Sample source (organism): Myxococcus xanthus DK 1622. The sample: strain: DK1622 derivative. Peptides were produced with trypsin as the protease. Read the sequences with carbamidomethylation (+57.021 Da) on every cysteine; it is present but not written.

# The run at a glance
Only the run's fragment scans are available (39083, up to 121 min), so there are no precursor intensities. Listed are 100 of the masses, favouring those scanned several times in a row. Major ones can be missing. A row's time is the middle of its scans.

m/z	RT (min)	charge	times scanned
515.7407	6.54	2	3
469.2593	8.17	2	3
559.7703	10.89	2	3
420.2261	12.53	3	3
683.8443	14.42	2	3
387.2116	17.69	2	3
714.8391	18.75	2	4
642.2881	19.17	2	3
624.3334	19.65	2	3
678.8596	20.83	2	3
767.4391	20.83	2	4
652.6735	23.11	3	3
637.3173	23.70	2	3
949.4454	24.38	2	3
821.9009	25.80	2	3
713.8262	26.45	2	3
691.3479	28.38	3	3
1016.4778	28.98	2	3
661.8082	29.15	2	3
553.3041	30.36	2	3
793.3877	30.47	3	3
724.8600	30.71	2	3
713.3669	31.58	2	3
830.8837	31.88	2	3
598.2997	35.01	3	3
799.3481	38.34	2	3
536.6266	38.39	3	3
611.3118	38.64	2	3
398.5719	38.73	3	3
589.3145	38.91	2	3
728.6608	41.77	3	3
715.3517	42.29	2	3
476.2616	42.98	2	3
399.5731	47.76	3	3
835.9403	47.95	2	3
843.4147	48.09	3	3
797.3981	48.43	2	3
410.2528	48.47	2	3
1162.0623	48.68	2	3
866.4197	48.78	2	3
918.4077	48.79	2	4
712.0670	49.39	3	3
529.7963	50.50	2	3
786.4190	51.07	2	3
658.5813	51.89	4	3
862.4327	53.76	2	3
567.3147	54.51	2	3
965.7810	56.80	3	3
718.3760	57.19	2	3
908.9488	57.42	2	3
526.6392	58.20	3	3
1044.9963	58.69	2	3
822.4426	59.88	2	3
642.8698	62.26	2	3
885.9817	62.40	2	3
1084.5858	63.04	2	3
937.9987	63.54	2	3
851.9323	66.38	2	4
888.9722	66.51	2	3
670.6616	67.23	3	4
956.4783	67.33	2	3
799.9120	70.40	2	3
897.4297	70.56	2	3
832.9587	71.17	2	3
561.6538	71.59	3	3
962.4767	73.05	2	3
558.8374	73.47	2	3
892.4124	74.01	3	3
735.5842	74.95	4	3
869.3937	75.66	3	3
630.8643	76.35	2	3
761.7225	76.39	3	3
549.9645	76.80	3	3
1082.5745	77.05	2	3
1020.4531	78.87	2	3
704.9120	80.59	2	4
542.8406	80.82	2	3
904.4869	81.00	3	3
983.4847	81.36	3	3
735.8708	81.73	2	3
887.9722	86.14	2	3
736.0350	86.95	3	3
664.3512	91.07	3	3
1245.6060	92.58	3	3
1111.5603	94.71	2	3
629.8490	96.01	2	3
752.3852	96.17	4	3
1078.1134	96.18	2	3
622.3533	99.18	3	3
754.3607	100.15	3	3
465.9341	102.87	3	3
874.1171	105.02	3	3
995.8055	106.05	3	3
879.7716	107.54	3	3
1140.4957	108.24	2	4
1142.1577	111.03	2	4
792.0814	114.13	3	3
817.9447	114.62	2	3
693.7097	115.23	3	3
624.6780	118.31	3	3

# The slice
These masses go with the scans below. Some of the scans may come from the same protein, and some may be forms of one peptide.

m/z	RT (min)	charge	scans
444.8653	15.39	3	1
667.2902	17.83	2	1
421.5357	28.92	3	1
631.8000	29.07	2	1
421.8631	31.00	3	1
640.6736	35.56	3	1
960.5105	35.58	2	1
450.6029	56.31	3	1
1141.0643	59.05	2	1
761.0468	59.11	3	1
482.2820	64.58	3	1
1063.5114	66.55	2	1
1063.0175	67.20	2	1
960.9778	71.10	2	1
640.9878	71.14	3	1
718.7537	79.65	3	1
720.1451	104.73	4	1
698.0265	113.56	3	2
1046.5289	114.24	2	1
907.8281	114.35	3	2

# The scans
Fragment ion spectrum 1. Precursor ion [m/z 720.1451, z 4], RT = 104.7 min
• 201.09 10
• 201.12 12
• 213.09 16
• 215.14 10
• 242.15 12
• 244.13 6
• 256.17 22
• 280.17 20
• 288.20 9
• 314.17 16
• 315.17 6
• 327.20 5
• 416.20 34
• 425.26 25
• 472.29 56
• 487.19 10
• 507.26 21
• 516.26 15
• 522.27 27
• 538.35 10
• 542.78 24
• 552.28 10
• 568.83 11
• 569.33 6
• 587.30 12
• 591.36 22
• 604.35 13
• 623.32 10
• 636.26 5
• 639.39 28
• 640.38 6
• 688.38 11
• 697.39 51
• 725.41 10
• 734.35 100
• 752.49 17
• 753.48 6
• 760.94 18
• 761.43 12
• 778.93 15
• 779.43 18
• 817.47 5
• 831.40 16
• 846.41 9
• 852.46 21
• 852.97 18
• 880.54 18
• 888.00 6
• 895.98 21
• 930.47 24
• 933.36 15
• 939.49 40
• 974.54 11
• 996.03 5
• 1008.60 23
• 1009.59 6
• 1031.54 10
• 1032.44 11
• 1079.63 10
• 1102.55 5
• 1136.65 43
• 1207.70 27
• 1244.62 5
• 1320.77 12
Proposed sequence: RTTYPDPVTAAALAELAGAQQITIHLR
Confidence: 0.99
Close rivals: none in contention
Source protein: Pyridoxine 5'-phosphate synthase (pdxJ, Q1D499)
Ions assigned:
201.09: int(AE)
201.12: int(VT)
213.09: int(PD)
215.14: int(IT)
242.15: int(QI)
244.13: int(TAA)
256.17: int(AAL)
288.20: y2
314.17: int(LAE)
315.17: int(TAAA)
327.20: int(AAAL)
416.20: b7^2+
425.26: y3
507.26: b9-18^2+
516.26: b9^2+
522.27: b4
538.35: y4
542.78: b10-18^2+
568.83: y10^2+
587.30: b11^2+
604.35: y11^2+
639.39: y5
725.41: y13^2+
734.35: b6
752.49: y6
760.94: y14^2+
817.47: y15^2+
831.40: b7
880.54: y7
930.47: b8
974.54: y19^2+
1008.60: y8
1079.63: y9
1102.55: b10
1136.65: y10
1207.70: y11
1244.62: b12
1320.77: y12

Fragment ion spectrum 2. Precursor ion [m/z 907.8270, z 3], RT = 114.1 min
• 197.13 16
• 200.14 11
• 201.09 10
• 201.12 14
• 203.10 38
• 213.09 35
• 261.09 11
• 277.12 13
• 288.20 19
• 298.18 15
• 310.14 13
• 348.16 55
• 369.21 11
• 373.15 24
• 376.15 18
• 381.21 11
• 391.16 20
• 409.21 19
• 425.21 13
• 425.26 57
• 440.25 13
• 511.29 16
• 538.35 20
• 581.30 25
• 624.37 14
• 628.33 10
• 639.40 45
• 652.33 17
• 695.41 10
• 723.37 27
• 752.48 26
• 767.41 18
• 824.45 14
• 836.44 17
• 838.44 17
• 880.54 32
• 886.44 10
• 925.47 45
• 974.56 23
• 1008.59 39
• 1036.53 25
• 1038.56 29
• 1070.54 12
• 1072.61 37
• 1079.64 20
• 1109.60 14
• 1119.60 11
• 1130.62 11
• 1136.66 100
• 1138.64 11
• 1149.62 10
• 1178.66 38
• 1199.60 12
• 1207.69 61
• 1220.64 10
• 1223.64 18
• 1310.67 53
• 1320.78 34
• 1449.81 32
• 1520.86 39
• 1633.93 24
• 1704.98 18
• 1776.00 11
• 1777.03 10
Relative to scan 1, the neutral mass is about 156.09 Da lighter. Shared peaks include that scan's y6, y7, y8, y9, y10, y11, y12 and y19^2+.
Proposed sequence: TTYPDPVTAAALAELAGAQQITIHLR
Confidence: 0.99
Close rivals: none in contention
Source protein: Pyridoxine 5'-phosphate synthase (pdxJ, Q1D499)
Ions assigned:
197.13: int(PV)
201.09: int(AE)
201.12: int(VT)
203.10: b2
213.09: int(PD)
288.20: y2
298.18: int(PVT)
310.14: int(PDP)
348.16: b3-18
369.21: int(PVTA)
376.15: int(YPD)
409.21: int(PDPV)
425.26: y3
440.25: int(PVTAA)
538.35: y4
639.40: y5
752.48: y6
880.54: y7
974.56: y19^2+
1008.59: y8
1072.61: y21^2+
1079.64: y9
1136.66: y10
1178.66: y23^2+
1207.69: y11
1320.78: y12
1449.81: y13
1520.86: y14
1633.93: y15
1704.98: y16
1776.00: y17

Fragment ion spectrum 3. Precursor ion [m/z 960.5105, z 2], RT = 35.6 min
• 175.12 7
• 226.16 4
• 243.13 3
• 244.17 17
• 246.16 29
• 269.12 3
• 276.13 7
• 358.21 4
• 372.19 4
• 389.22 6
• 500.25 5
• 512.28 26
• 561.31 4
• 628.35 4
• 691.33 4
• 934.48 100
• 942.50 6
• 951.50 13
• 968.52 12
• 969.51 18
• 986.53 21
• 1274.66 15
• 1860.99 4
Proposed sequence: QFLEKPKDPPPMPGNPK
Confidence: 0.90
Close rivals: none in contention
Source protein: Glucose-1-phosphate adenylyltransferase (glgC, Q1DC47)
Ions assigned:
226.16: y2-18
243.13: int(LE)
244.17: y2
269.12: int(PGN)
276.13: b2
358.21: y3
372.19: b3-17
389.22: b3
500.25: b4-18
512.28: y5
628.35: b5-18
934.48: y9
951.50: precursor-18^2+
968.52: b8-18
969.51: b8-17
986.53: b8
1274.66: y12

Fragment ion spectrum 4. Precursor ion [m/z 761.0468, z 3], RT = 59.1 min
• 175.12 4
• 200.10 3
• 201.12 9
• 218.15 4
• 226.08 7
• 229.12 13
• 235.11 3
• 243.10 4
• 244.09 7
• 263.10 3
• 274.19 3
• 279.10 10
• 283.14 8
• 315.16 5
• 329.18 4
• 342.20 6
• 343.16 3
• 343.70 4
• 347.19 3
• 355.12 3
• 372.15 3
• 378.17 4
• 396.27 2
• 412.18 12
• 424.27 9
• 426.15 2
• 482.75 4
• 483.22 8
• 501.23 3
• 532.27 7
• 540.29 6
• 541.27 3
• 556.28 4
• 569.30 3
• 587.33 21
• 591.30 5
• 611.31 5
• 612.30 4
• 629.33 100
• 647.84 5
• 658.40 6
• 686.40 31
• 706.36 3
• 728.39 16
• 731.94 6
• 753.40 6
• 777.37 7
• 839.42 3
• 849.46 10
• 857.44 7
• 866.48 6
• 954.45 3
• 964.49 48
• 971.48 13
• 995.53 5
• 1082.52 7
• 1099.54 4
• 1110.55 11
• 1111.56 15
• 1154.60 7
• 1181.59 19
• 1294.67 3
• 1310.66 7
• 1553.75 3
Proposed sequence: RAPVYVYDFAQNEVPGQEAK
Confidence: 0.99
Close rivals: none in contention
Source protein: Glucose-1-phosphate adenylyltransferase (glgC, Q1DC47)
Ions assigned:
229.12: int(EV)
235.11: int(DF-28)
244.09: int(NE)
263.10: int(DF)
279.10: int(YD)
283.14: int(PGQ)
315.16: y6^2+
329.18: y3-18
343.16: int(NEV)
343.70: b6^2+
372.15: int(QNE)
378.17: int(VYD)
396.27: a4
412.18: int(PGQE)
424.27: b4
482.75: b8^2+
532.27: y5
541.27: y10-18^2+
556.28: b9^2+
587.33: b5
611.31: y6-18
612.30: y6-17
629.33: y6
658.40: a6
686.40: b6
728.39: y7
777.37: b13^2+
839.42: y8-18
849.46: b7
857.44: y8
954.45: y9-17
964.49: b8
971.48: y9
1082.52: y10-17
1099.54: y10
1111.56: b9
1310.66: b11
1553.75: b13

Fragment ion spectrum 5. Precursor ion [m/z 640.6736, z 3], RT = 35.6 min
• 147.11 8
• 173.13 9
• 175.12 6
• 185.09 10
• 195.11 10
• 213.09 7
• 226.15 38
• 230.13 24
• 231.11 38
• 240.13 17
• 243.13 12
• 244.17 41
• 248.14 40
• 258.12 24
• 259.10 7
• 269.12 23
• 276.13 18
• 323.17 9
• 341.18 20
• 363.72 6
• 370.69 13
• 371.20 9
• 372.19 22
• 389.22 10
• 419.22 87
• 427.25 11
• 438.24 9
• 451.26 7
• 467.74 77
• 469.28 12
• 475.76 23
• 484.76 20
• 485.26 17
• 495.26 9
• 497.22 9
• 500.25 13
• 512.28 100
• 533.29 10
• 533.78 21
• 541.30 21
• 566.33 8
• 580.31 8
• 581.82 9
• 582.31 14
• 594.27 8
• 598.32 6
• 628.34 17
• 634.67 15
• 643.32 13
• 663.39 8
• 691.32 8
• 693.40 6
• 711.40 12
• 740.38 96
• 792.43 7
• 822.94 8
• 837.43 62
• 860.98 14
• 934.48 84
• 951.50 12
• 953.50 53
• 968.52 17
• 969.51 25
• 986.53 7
The same neutral mass as scan 3, in a different charge state and at about the same time. Recurring here: that scan's b2, b3, b8, y2, y5 and y9.
Proposed sequence: QFLEKPKDPPPMPGNPK
Confidence: 0.99
Close rivals: none in contention
Source protein: Glucose-1-phosphate adenylyltransferase (glgC, Q1DC47)
Ions assigned:
147.11: y1
185.09: int(DP-28)
195.11: int(PP)
213.09: int(DP)
226.15: y2-18
243.13: int(LE)
244.17: y2
248.14: a2
258.12: b2-18
259.10: b2-17
269.12: int(PGN)
276.13: b2
341.18: y3-17
370.69: y7^2+
372.19: b3-17
389.22: b3
419.22: y8^2+
427.25: b7-18^2+
438.24: int(PKDP)
467.74: y9^2+
469.28: int(KPKD)
484.76: b8-18^2+
485.26: b8-17^2+
495.26: y5-17
497.22: int(PMPGN)
500.25: b4-18
512.28: y5
533.29: b9-18^2+
533.78: b9-17^2+
581.82: b10-18^2+
582.31: b10-17^2+
594.27: int(PPMPGN)
628.34: b5-18
634.67: precursor-18^3+
643.32: y6
740.38: y7
822.94: y15^2+
837.43: y8
934.48: y9
968.52: b8-18
969.51: b8-17
986.53: b8

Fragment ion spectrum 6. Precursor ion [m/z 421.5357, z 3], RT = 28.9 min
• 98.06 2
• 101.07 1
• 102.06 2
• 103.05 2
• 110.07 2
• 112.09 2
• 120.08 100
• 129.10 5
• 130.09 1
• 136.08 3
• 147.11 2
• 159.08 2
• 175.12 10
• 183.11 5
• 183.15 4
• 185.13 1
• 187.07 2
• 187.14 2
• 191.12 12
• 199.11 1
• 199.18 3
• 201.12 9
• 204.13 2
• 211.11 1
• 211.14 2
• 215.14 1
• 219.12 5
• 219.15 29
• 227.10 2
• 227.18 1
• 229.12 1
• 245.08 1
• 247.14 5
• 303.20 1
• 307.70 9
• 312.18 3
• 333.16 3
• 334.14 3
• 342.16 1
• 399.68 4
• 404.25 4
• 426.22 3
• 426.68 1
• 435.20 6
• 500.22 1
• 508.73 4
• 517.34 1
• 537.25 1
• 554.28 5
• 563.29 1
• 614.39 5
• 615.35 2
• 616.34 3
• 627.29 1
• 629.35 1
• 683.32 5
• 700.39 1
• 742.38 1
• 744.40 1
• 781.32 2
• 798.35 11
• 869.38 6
Proposed sequence: FVFADEQNHR
Confidence: 0.99
Close rivals: none in contention
Source protein: Glucose-1-phosphate adenylyltransferase (glgC, Q1DC47)
Ions assigned:
101.07: immonium Q
102.06: immonium E
110.07: immonium H
112.09: immonium R-17
120.08: immonium F
159.08: int(AD-28)
175.12: y1
187.07: int(AD)
219.15: a2
245.08: int(DE)
247.14: b2
312.18: y2
333.16: y5-18^2+
334.14: int(FAD)
342.16: y5^2+
399.68: y6^2+
426.22: y3
426.68: y7-17^2+
435.20: y7^2+
500.22: y8-17^2+
508.73: y8^2+
537.25: y4-17
554.28: y4
683.32: y5
781.32: y6-17
798.35: y6
869.38: y7

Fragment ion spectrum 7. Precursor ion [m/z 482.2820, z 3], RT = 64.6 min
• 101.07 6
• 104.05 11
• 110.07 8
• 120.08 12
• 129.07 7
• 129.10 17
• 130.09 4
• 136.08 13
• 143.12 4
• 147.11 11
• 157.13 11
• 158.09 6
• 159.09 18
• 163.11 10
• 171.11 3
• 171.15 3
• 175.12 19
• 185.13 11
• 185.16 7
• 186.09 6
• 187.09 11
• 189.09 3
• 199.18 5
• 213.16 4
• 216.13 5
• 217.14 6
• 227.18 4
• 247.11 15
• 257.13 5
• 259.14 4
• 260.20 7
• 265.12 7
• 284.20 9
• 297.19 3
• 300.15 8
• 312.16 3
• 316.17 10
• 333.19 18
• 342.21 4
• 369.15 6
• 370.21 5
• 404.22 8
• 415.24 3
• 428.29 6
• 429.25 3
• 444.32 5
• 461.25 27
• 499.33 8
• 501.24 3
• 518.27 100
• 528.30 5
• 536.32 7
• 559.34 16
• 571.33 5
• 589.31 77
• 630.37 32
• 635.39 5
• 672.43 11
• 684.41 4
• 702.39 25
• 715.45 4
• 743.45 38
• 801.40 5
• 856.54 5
Proposed sequence: SKVLAMILAGGAGTR
Confidence: 0.98
Close rivals: none in contention
Source protein: Glucose-1-phosphate adenylyltransferase (glgC, Q1DC47)
Ions assigned:
101.07: int(AG-28)
104.05: immonium M
129.07: int(AG)
157.13: int(LA-28)
158.09: y1-17
175.12: y1
185.13: int(LA)
185.16: int(VL-28)
186.09: int(AGG)
199.18: int(IL-28)
213.16: int(VL)
216.13: b2
227.18: int(IL)
257.13: int(AGGA)
259.14: y2-17
284.20: int(VLA)
297.19: b3-18
316.17: y3-17
333.19: y3
404.22: y4
415.24: int(VLAM)
428.29: b4
429.25: int(LAMI)
461.25: y5
499.33: b5
501.24: y6-17
518.27: y6
589.31: y7
630.37: b6
702.39: y8
715.45: a7
743.45: b7
856.54: b8

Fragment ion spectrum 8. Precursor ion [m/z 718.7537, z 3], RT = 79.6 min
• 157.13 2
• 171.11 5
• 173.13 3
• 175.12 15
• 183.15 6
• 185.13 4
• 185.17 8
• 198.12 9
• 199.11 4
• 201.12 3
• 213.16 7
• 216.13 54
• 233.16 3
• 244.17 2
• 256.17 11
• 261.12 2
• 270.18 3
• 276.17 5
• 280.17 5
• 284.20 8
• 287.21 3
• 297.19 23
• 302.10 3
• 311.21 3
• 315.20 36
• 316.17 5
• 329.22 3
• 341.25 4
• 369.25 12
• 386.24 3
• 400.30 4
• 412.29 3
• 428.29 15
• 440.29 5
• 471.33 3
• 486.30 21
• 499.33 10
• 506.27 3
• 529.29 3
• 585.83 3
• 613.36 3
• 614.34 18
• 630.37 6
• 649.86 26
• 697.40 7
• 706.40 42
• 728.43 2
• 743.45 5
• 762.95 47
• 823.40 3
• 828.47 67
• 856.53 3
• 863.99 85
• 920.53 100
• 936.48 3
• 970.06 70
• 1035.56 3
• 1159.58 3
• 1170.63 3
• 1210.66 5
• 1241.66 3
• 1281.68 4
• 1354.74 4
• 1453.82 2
Relative to scan 7, the neutral mass is about 709.42 Da heavier. Shared peaks include scan 7's b2, b4, b5, b6, b7, b8 and y1.
Proposed sequence: SKVLAMILAGGAGTRLEPLTR
Confidence: 0.99
Close rivals: none in contention
Source protein: Glucose-1-phosphate adenylyltransferase (glgC, Q1DC47)
Ions assigned:
157.13: int(LA-28)
175.12: y1
185.13: int(LA)
185.17: int(VL-28)
198.12: b2-18
199.11: b2-17
213.16: int(VL)
216.13: b2
276.17: y2
287.21: a3
297.19: b3-18
315.20: b3
316.17: int(LAM)
341.25: int(KVL)
412.29: int(KVLA)
428.29: b4
471.33: a5
486.30: y4
499.33: b5
585.83: y11^2+
614.34: y12^2+
630.37: b6
649.86: y13^2+
697.40: y14-18^2+
706.40: y14^2+
728.43: y6
743.45: b7
762.95: y15^2+
828.47: y16^2+
856.53: b8
863.99: y17^2+
920.53: y18^2+
970.06: y19^2+
1210.66: y12-17
1281.68: y13-17
Probable co-eluting peptide: LGLVGAGVTILPPDKTDPSFR [z=3] - b2 171.11, b3 284.20, b5 440.29, y4 506.27, y10 1159.58

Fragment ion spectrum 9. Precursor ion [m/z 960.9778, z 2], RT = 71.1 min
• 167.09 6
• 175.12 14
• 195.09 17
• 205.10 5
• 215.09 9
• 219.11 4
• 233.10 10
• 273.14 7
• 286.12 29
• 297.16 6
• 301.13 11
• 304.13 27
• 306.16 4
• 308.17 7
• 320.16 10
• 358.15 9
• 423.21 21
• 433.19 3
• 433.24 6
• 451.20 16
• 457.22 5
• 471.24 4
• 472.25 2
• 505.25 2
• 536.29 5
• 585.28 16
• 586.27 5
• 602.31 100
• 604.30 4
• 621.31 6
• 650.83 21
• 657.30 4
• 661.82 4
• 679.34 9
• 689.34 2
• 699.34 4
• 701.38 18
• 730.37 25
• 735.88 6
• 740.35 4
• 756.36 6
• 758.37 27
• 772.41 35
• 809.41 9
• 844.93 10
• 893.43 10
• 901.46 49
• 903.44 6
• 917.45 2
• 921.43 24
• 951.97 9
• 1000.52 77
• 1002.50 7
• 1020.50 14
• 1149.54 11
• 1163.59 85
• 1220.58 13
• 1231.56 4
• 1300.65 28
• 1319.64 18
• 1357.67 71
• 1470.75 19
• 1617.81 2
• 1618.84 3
Proposed sequence: MTAFLGHYVEAVPAQMR
Confidence: 0.99
Close rivals: none in contention
Source protein: Glucose-1-phosphate adenylyltransferase (glgC, Q1DC47)
Ions assigned:
167.09: int(GH-28)
175.12: y1
195.09: int(GH)
205.10: a2
215.09: b2-18
219.11: int(AF)
233.10: b2
273.14: int(HY-28)
286.12: b3-18
297.16: int(PAQ)
301.13: int(HY)
304.13: b3
306.16: y2
308.17: int(LGH)
320.16: int(TAF)
358.15: int(GHY)
423.21: a4
433.19: b4-18
433.24: int(TAFL)
451.20: b4
457.22: int(GHYV)
505.25: y4
585.28: y5-17
602.31: y5
621.31: b6
650.83: y11^2+
679.34: y12^2+
701.38: y6
730.37: a7
735.88: y13^2+
740.35: b7-18
758.37: b7
772.41: y7
809.41: y14^2+
844.93: y15^2+
893.43: a8
901.46: y8
921.43: b8
951.97: precursor-18^2+
1000.52: y9
1020.50: b9
1149.54: b10
1163.59: y10
1220.58: b11
1300.65: y11
1319.64: b12
1357.67: y12
1470.75: y13
1617.81: y14

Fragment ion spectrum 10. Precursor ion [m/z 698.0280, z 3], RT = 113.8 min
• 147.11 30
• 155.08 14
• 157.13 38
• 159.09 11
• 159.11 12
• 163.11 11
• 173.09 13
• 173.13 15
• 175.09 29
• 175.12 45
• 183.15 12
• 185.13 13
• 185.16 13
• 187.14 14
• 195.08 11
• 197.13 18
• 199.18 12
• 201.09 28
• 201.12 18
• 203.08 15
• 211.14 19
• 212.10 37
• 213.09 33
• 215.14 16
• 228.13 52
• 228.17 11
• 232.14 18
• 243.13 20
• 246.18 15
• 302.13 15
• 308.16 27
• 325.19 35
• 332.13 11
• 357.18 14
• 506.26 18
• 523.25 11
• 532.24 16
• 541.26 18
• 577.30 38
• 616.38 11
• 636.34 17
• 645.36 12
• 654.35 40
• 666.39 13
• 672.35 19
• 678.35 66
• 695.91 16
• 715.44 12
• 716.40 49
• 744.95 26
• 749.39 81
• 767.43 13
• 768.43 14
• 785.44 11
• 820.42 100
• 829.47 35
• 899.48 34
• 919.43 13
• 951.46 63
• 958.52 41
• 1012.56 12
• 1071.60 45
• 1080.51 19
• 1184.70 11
Proposed sequence: ETVQTLLNLEMAATAEMVK
Confidence: 0.99
Close rivals: none in contention
Source protein: Pyridoxine 5'-phosphate synthase (pdxJ, Q1D499)
Ions assigned:
147.11: y1
155.08: int(AT-18)
173.09: int(AT)
173.13: int(TV-28)
175.09: int(MA-28)
187.14: int(TL-28)
197.13: int(TL-18)
201.09: int(AE)
201.12: int(TV)
203.08: int(MA)
213.09: b2-18
215.14: int(TL)
228.13: int(VQ)
228.17: y2-18
243.13: int(LE)
246.18: y2
302.13: int(TAE)
332.13: int(EMA)
357.18: int(NLE)
506.26: y4
532.24: y10-17^2+
541.26: b5-18
577.30: y5
654.35: b6-18
672.35: b6
678.35: y6
749.39: y7
767.43: b7-18
785.44: b7
820.42: y8
899.48: b8
951.46: y9
1012.56: b9
1080.51: y10

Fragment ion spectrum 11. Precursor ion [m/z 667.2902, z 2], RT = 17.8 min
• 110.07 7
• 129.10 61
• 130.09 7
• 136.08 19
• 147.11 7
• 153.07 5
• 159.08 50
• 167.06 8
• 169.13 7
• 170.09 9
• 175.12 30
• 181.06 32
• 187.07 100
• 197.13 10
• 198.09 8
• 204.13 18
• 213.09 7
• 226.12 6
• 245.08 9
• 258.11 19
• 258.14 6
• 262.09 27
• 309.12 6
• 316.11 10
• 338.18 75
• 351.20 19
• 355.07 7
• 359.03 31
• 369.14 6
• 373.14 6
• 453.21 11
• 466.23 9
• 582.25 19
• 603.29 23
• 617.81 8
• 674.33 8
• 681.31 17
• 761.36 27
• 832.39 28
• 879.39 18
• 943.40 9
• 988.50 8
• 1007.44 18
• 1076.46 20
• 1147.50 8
Proposed sequence: DAAN(+0.98)EASAHDFGK
Confidence: 0.99
Close rivals: none in contention
Source protein: Glucose-1-phosphate adenylyltransferase (glgC, Q1DC47)
Ions assigned:
110.07: immonium H
129.10: y1-18
130.09: y1-17
147.11: y1
159.08: a2
187.07: b2
204.13: y2
245.08: int(N(+0.98)E)
258.11: b3
316.11: int(AN(+0.98)E)
351.20: y3
373.14: b4
466.23: y4
603.29: y5
674.33: y6
761.36: y7
832.39: y8
1076.46: y10
1147.50: y11

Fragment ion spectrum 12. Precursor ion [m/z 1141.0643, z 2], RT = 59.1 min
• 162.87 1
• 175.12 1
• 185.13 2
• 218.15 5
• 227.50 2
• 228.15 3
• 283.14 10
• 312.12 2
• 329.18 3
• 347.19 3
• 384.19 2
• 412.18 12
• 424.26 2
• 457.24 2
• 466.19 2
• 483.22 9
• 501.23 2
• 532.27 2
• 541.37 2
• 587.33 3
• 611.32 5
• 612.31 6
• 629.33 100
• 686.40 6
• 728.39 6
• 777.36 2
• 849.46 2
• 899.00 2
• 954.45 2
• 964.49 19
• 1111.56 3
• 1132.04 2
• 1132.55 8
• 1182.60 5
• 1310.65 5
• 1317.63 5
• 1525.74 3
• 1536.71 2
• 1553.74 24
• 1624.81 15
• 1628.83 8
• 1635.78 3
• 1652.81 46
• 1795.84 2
The same neutral mass as scan 4, in a different charge state and at about the same time. Shared peaks include scan 4's b8, b9, b11, b13, b13^2+, y5, y6 and y7.
Proposed sequence: RAPVYVYDFAQNEVPGQEAK
Confidence: 0.99
Close rivals: none in contention
Source protein: Glucose-1-phosphate adenylyltransferase (glgC, Q1DC47)
Ions assigned:
218.15: y2
228.15: b2
283.14: int(PGQ)
329.18: y3-18
347.19: y3
412.18: int(PGQE)
424.26: b4
457.24: y4-18
483.22: int(PGQEA)
532.27: y5
587.33: b5
611.32: y6-18
612.31: y6-17
629.33: y6
686.40: b6
728.39: y7
777.36: b13^2+
849.46: b7
954.45: y9-17
964.49: b8
1111.56: b9
1132.04: precursor-18^2+
1132.55: precursor-17^2+
1182.60: b10
1310.65: b11
1317.63: y12
1525.74: a13
1536.71: b13-17
1553.74: b13
1624.81: a14
1635.78: b14-17
1652.81: b14

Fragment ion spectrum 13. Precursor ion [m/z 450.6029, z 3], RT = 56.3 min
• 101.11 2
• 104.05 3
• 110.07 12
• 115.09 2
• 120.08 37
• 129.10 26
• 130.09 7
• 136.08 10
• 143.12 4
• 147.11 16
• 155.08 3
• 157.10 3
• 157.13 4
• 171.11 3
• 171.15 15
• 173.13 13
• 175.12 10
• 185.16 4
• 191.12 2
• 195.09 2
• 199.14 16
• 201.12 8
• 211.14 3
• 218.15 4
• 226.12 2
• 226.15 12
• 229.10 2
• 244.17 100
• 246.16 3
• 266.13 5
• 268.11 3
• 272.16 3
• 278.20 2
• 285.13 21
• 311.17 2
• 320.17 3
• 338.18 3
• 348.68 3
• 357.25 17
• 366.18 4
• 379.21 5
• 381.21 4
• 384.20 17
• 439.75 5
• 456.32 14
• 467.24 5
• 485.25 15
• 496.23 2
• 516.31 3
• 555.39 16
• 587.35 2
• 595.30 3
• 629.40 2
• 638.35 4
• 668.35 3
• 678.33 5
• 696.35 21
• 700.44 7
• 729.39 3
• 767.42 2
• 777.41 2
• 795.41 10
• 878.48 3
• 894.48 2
Proposed sequence: FHVTPGGVVVIPK
Confidence: 0.99
Close rivals: none in contention
Source protein: Glucose-1-phosphate adenylyltransferase (glgC, Q1DC47)
Ions assigned:
101.11: immonium K
110.07: immonium H
120.08: immonium F
129.10: y1-18
130.09: y1-17
147.11: y1
155.08: int(PG)
157.10: int(GV)
171.15: int(VV-28)
173.13: int(VT-28)
199.14: int(VV)
201.12: int(VT)
211.14: int(IP)
226.15: y2-18
244.17: y2
278.20: y5^2+
285.13: b2
311.17: int(PGGV)
320.17: b6^2+
338.18: int(HVT)
348.68: b7^2+
357.25: y3
384.20: b3
456.32: y4
467.24: b4-18
485.25: b4
555.39: y5
668.35: a7
678.33: b7-18
696.35: b7
767.42: a8
777.41: b8-18
795.41: b8
894.48: b9

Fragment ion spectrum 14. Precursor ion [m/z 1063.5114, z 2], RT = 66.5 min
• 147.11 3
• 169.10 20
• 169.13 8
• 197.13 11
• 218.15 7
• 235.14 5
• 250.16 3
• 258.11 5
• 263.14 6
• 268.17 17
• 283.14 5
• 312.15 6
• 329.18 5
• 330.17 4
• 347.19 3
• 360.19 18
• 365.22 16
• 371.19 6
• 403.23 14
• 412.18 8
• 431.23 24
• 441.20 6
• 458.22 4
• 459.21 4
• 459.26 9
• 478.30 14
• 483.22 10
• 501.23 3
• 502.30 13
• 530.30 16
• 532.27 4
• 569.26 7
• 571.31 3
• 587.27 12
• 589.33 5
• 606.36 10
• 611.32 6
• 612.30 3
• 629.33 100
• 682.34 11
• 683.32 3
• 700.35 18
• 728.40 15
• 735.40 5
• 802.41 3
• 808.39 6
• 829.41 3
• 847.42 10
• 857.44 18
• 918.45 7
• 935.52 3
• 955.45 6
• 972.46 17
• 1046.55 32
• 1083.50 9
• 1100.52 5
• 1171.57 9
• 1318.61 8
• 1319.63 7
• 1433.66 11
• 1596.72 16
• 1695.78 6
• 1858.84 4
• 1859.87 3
Compared with scan 12, this peptide measures about 155.11 Da lighter. The peaks in common include scan 12's y2, y3, y5, y6 and y7.
Proposed sequence: APVYVYDFAQN(+0.98)EVPGQEAK
Confidence: 0.99
Close rivals: none in contention
Source protein: Glucose-1-phosphate adenylyltransferase (glgC, Q1DC47)
Ions assigned:
147.11: y1
169.10: b2
169.13: int(PV-28)
197.13: int(PV)
218.15: y2
235.14: int(VY-28)
250.16: b3-18
258.11: int(QE)
263.14: int(VY)
268.17: b3
283.14: int(PGQ)
329.18: y3-18
330.17: y3-17
347.19: y3
360.19: int(PVY)
403.23: a4
412.18: int(PGQE)
431.23: b4
441.20: int(N(+0.98)EVP)
458.22: y4-17
483.22: int(PGQEA)
502.30: a5
530.30: b5
532.27: y5
611.32: y6-18
612.30: y6-17
629.33: y6
728.40: y7
808.39: b7
857.44: y8
955.45: b8
972.46: y9
1083.50: y10-17
1100.52: y10
1171.57: y11
1433.66: y13
1596.72: y14
1695.78: y15
1858.84: y16

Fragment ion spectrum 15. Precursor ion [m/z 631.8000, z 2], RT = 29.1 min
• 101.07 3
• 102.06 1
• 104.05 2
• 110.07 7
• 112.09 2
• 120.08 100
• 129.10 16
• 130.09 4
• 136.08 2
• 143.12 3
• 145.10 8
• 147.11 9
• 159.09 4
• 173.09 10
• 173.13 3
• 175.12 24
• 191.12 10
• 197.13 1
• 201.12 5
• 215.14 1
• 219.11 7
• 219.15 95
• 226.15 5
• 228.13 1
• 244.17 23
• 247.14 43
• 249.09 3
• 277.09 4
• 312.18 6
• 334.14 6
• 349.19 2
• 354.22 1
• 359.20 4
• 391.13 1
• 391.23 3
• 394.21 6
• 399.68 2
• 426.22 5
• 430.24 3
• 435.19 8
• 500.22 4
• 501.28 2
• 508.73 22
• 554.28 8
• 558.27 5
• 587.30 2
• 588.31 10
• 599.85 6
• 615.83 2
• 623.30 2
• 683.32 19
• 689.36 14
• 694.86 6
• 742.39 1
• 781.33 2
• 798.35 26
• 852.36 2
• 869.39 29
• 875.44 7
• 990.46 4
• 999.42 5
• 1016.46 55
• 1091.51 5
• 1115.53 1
The same neutral mass as scan 6, in a different charge state and at about the same time. The peaks in common include that scan's y3, y4, y5, y6, y6^2+, y7, y7^2+ and y8^2+.
Proposed sequence: FVFADEQNHR
Confidence: 0.99
Close rivals: none in contention
Source protein: Glucose-1-phosphate adenylyltransferase (glgC, Q1DC47)
Ions assigned:
101.07: immonium Q
102.06: immonium E
110.07: immonium H
112.09: immonium R-17
120.08: immonium F
175.12: y1
191.12: int(FA-28)
219.11: int(FA)
219.15: a2
247.14: b2
312.18: y2
334.14: int(FAD)
394.21: b3
399.68: y6^2+
426.22: y3
435.19: y7^2+
500.22: y8-17^2+
508.73: y8^2+
554.28: y4
558.27: y9^2+
683.32: y5
781.33: y6-17
798.35: y6
852.36: y7-17
869.39: y7
999.42: y8-17
1016.46: y8
1115.53: y9
Probable co-eluting peptide: TATDWTSAAPSR [z=2] - b2 173.09, y3 359.20, y4 430.24, y5 501.28, y6 588.31, y7 689.36, y8 875.44, y9 990.46, y10 1091.51

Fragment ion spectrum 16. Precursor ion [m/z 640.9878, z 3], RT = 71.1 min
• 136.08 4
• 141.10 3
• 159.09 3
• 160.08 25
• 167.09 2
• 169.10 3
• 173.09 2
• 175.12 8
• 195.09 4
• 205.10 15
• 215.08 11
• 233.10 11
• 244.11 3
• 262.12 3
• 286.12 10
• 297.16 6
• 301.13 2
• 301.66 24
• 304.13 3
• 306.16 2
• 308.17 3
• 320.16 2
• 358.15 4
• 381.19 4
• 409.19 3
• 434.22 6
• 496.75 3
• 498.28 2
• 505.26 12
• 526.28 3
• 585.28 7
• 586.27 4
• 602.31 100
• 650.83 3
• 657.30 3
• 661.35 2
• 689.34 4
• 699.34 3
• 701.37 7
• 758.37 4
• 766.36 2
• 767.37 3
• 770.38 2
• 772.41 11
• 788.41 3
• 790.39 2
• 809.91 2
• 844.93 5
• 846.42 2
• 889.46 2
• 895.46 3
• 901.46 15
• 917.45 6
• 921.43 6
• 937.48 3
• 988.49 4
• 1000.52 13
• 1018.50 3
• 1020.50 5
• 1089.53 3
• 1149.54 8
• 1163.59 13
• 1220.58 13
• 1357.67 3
The same neutral mass as scan 9, at another charge and at about the same time. Shared peaks include scan 9's y6, y7, y8, y9, y10, y11^2+, y12 and y15^2+.
Proposed sequence: MTAFLGHYVEAVPAQMR
Confidence: 0.99
Close rivals: none in contention
Source protein: Glucose-1-phosphate adenylyltransferase (glgC, Q1DC47)
Ions assigned:
136.08: immonium Y
141.10: int(PA-28)
167.09: int(GH-28)
169.10: int(PA)
173.09: int(TA)
175.12: y1
195.09: int(GH)
205.10: a2
215.08: b2-18
233.10: b2
286.12: b3-18
297.16: int(PAQ)
301.13: int(HY)
301.66: y5^2+
304.13: b3
306.16: y2
308.17: int(LGH)
320.16: int(TAF)
358.15: int(GHY)
434.22: y3
505.26: y4
585.28: y5-17
602.31: y5
650.83: y11^2+
701.37: y6
758.37: b7
772.41: y7
844.93: y15^2+
895.46: y16^2+
901.46: y8
921.43: b8
1000.52: y9
1020.50: b9
1149.54: b10
1163.59: y10
1220.58: b11
1357.67: y12

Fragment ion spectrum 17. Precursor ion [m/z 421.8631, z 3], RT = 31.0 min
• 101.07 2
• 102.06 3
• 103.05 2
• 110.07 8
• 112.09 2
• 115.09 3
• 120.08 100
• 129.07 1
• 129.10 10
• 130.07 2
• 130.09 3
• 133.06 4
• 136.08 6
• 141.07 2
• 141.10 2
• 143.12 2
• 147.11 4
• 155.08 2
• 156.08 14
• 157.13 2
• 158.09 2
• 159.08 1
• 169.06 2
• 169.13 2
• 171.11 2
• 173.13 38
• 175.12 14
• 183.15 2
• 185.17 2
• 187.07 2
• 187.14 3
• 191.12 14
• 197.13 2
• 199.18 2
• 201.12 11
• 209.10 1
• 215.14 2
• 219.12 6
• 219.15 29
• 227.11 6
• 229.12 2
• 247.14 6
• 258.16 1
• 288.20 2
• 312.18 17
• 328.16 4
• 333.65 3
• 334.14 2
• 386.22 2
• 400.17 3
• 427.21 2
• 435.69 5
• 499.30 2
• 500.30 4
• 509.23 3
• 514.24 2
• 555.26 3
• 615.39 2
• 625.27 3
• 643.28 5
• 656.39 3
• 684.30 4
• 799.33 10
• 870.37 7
Against scan 15, the neutral mass is about 0.98 Da heavier. Recurring here: scan 15's b2, y1 and y2. Moved by the same mass, divided by the ion's charge: that scan's y3 to 427.21, y4 to 555.26, y5 to 684.30, y6 to 799.33, y6^2+ to 400.17.
Proposed sequence: FVFADEQN(+0.98)HR
Confidence: 0.99
Close rivals: none in contention
Source protein: Glucose-1-phosphate adenylyltransferase (glgC, Q1DC47)
Ions assigned:
101.07: immonium Q
102.06: immonium E
110.07: immonium H
112.09: immonium R-17
120.08: immonium F
158.09: y1-17
159.08: int(AD-28)
175.12: y1
187.07: int(AD)
219.15: a2
247.14: b2
312.18: y2
333.65: y5-18^2+
334.14: y5-17^2+
400.17: y6^2+
427.21: y3
435.69: y7^2+
509.23: y8^2+
555.26: y4
684.30: y5
799.33: y6
870.37: y7

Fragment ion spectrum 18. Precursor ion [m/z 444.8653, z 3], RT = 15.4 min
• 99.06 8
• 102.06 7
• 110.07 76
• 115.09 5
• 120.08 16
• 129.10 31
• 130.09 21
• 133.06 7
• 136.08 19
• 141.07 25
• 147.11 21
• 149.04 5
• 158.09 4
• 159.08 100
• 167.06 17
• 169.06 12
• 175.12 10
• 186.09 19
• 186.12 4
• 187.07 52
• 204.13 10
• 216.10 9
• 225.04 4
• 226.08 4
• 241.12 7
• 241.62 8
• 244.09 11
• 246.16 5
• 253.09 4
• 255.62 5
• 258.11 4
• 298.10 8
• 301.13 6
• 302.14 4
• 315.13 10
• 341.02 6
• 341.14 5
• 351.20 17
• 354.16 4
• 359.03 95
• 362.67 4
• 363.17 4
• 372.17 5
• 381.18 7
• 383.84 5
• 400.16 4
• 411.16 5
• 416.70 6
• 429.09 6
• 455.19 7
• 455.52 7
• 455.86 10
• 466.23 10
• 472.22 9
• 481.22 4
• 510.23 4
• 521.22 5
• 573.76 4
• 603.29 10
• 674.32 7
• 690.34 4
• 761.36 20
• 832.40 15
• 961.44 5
Compared with scan 11, the neutral mass is about 0.99 Da lighter. The peaks in common include scan 11's y1, y2, y3, y4, y5, y6, y7 and y8.
Proposed sequence: DAANEASAHDFGK
Confidence: 0.99
Close rivals: none in contention
Source protein: Glucose-1-phosphate adenylyltransferase (glgC, Q1DC47)
Ions assigned:
102.06: immonium E
110.07: immonium H
120.08: immonium F
129.10: y1-18
130.09: y1-17
147.11: y1
158.09: int(AN-28)
159.08: a2
169.06: b2-18
186.09: int(AN)
186.12: y2-18
187.07: b2
204.13: y2
216.10: int(NE-28)
226.08: int(NE-18)
244.09: int(NE)
253.09: int(HD)
258.11: b3
302.14: y5^2+
315.13: int(ANE)
351.20: y3
381.18: y7^2+
400.16: int(HDF)
411.16: int(SAHD)
416.70: y8^2+
466.23: y4
472.22: y9-18^2+
481.22: y9^2+
573.76: y11^2+
603.29: y5
674.32: y6
761.36: y7
832.40: y8
961.44: y9

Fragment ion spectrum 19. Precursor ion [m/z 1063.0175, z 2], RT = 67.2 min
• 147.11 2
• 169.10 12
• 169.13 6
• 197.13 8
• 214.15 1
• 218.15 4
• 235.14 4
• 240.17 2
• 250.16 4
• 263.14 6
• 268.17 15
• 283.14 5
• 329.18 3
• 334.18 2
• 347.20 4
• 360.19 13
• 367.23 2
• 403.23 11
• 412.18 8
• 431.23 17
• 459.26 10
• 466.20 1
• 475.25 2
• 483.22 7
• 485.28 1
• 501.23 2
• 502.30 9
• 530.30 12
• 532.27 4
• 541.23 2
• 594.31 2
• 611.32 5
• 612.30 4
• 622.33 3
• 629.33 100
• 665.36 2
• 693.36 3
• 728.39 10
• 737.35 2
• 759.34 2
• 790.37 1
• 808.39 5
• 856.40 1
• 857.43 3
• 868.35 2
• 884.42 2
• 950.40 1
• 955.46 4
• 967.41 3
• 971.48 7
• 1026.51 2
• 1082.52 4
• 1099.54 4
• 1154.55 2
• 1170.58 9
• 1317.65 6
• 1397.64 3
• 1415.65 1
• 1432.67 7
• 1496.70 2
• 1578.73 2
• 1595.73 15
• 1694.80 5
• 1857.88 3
Relative to scan 14, the neutral mass is about 0.99 Da lighter. Shared peaks include scan 14's b8, y1, y2, y3, y5, y6, y7 and y8. Shifted by that mass: scan 14's y9 to 971.48, y10 to 1099.54, y11 to 1170.58, y13 to 1432.67, y14 to 1595.73.
Proposed sequence: APVYVYDFAQNEVPGQEAK
Confidence: 0.99
Close rivals: none in contention
Source protein: Glucose-1-phosphate adenylyltransferase (glgC, Q1DC47)
Ions assigned:
147.11: y1
169.10: b2
169.13: int(PV-28)
197.13: int(PV)
218.15: y2
235.14: int(VY-28)
240.17: a3
250.16: b3-18
263.14: int(VY)
268.17: b3
283.14: int(PGQ)
329.18: y3-18
347.20: y3
360.19: int(PVY)
403.23: a4
412.18: int(PGQE)
431.23: b4
459.26: int(PVYV)
475.25: y4
483.22: int(PGQEA)
502.30: a5
530.30: b5
532.27: y5
541.23: int(YVYD)
611.32: y6-18
612.30: y6-17
622.33: int(PVYVY)
629.33: y6
693.36: b6
728.39: y7
737.35: int(PVYVYD)
790.37: b7-18
808.39: b7
857.43: y8
955.46: b8
971.48: y9
1082.52: y10-17
1099.54: y10
1154.55: b10
1170.58: y11
1317.65: y12
1397.64: b12
1415.65: y13-17
1432.67: y13
1496.70: b13
1595.73: y14
1694.80: y15
1857.88: y16

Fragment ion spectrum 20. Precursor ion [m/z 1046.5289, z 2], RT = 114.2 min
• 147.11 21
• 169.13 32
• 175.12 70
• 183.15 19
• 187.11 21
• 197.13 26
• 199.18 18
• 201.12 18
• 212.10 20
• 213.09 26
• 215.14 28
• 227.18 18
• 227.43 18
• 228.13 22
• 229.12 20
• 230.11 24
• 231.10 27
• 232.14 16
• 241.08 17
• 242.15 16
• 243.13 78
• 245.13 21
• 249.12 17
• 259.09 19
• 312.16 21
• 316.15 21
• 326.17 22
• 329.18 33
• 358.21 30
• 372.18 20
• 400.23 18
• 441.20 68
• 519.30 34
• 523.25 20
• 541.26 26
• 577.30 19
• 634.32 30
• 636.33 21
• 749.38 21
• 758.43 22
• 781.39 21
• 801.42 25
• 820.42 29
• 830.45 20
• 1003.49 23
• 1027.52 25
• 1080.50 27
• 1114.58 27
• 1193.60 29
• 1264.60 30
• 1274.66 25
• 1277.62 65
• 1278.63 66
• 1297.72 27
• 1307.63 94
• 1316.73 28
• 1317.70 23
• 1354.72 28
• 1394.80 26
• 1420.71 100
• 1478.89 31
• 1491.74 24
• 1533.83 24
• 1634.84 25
Same neutral mass as scan 10, in a different charge state and at about the same time. The peaks in common include that scan's y1, y5, y7, y8 and y10.
Proposed sequence: ETVQTLLNLEMAATAEMVK
Confidence: 0.90
Close rivals: none in contention
Source protein: Pyridoxine 5'-phosphate synthase (pdxJ, Q1D499)
Ions assigned:
147.11: y1
213.09: b2-18
231.10: b2
312.16: b3-18
329.18: int(TVQ)
441.20: b4-17
541.26: b5-18
577.30: y5
749.38: y7
820.42: y8
1080.50: y10
1193.60: y11
1307.63: y12
1420.71: y13
1533.83: y14
1634.84: y15

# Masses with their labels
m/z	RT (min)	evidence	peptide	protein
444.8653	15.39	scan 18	DAANEASAHDFGK	glgC
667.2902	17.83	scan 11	DAAN(+0.98)EASAHDFGK	glgC
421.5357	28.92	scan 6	FVFADEQNHR	glgC
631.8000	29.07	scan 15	FVFADEQNHR	glgC
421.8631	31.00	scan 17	FVFADEQN(+0.98)HR	glgC
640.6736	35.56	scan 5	QFLEKPKDPPPMPGNPK	glgC
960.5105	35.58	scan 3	QFLEKPKDPPPMPGNPK	glgC
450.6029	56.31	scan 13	FHVTPGGVVVIPK	glgC
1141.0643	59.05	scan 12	RAPVYVYDFAQNEVPGQEAK	glgC
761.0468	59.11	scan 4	RAPVYVYDFAQNEVPGQEAK	glgC
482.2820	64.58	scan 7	SKVLAMILAGGAGTR	glgC
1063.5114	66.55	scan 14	APVYVYDFAQN(+0.98)EVPGQEAK	glgC
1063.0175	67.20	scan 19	APVYVYDFAQNEVPGQEAK	glgC
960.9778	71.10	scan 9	MTAFLGHYVEAVPAQMR	glgC
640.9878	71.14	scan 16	MTAFLGHYVEAVPAQMR	glgC
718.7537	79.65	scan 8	SKVLAMILAGGAGTRLEPLTR	glgC
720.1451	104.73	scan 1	RTTYPDPVTAAALAELAGAQQITIHLR	pdxJ
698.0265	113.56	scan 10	ETVQTLLNLEMAATAEMVK	pdxJ
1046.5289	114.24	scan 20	ETVQTLLNLEMAATAEMVK	pdxJ
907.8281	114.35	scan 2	TTYPDPVTAAALAELAGAQQITIHLR	pdxJ

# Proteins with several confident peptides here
- Scans 1, 2, 10 and 20: 3 peptides of Pyridoxine 5'-phosphate synthase (pdxJ, Q1D499). These scans cover residues 26-52 and 68-86 of its 247 residues.
- Scans 3, 4, 5, 6, 7, 8, 9, 11, 12, 13, 14, 15, 16, 17, 18 and 19: 9 peptides of Glucose-1-phosphate adenylyltransferase (glgC, Q1DC47). These scans cover residues 2-22, 74-90, 173-189, 212-224, 233-252, 301-310 and 392-404 of its 409 residues.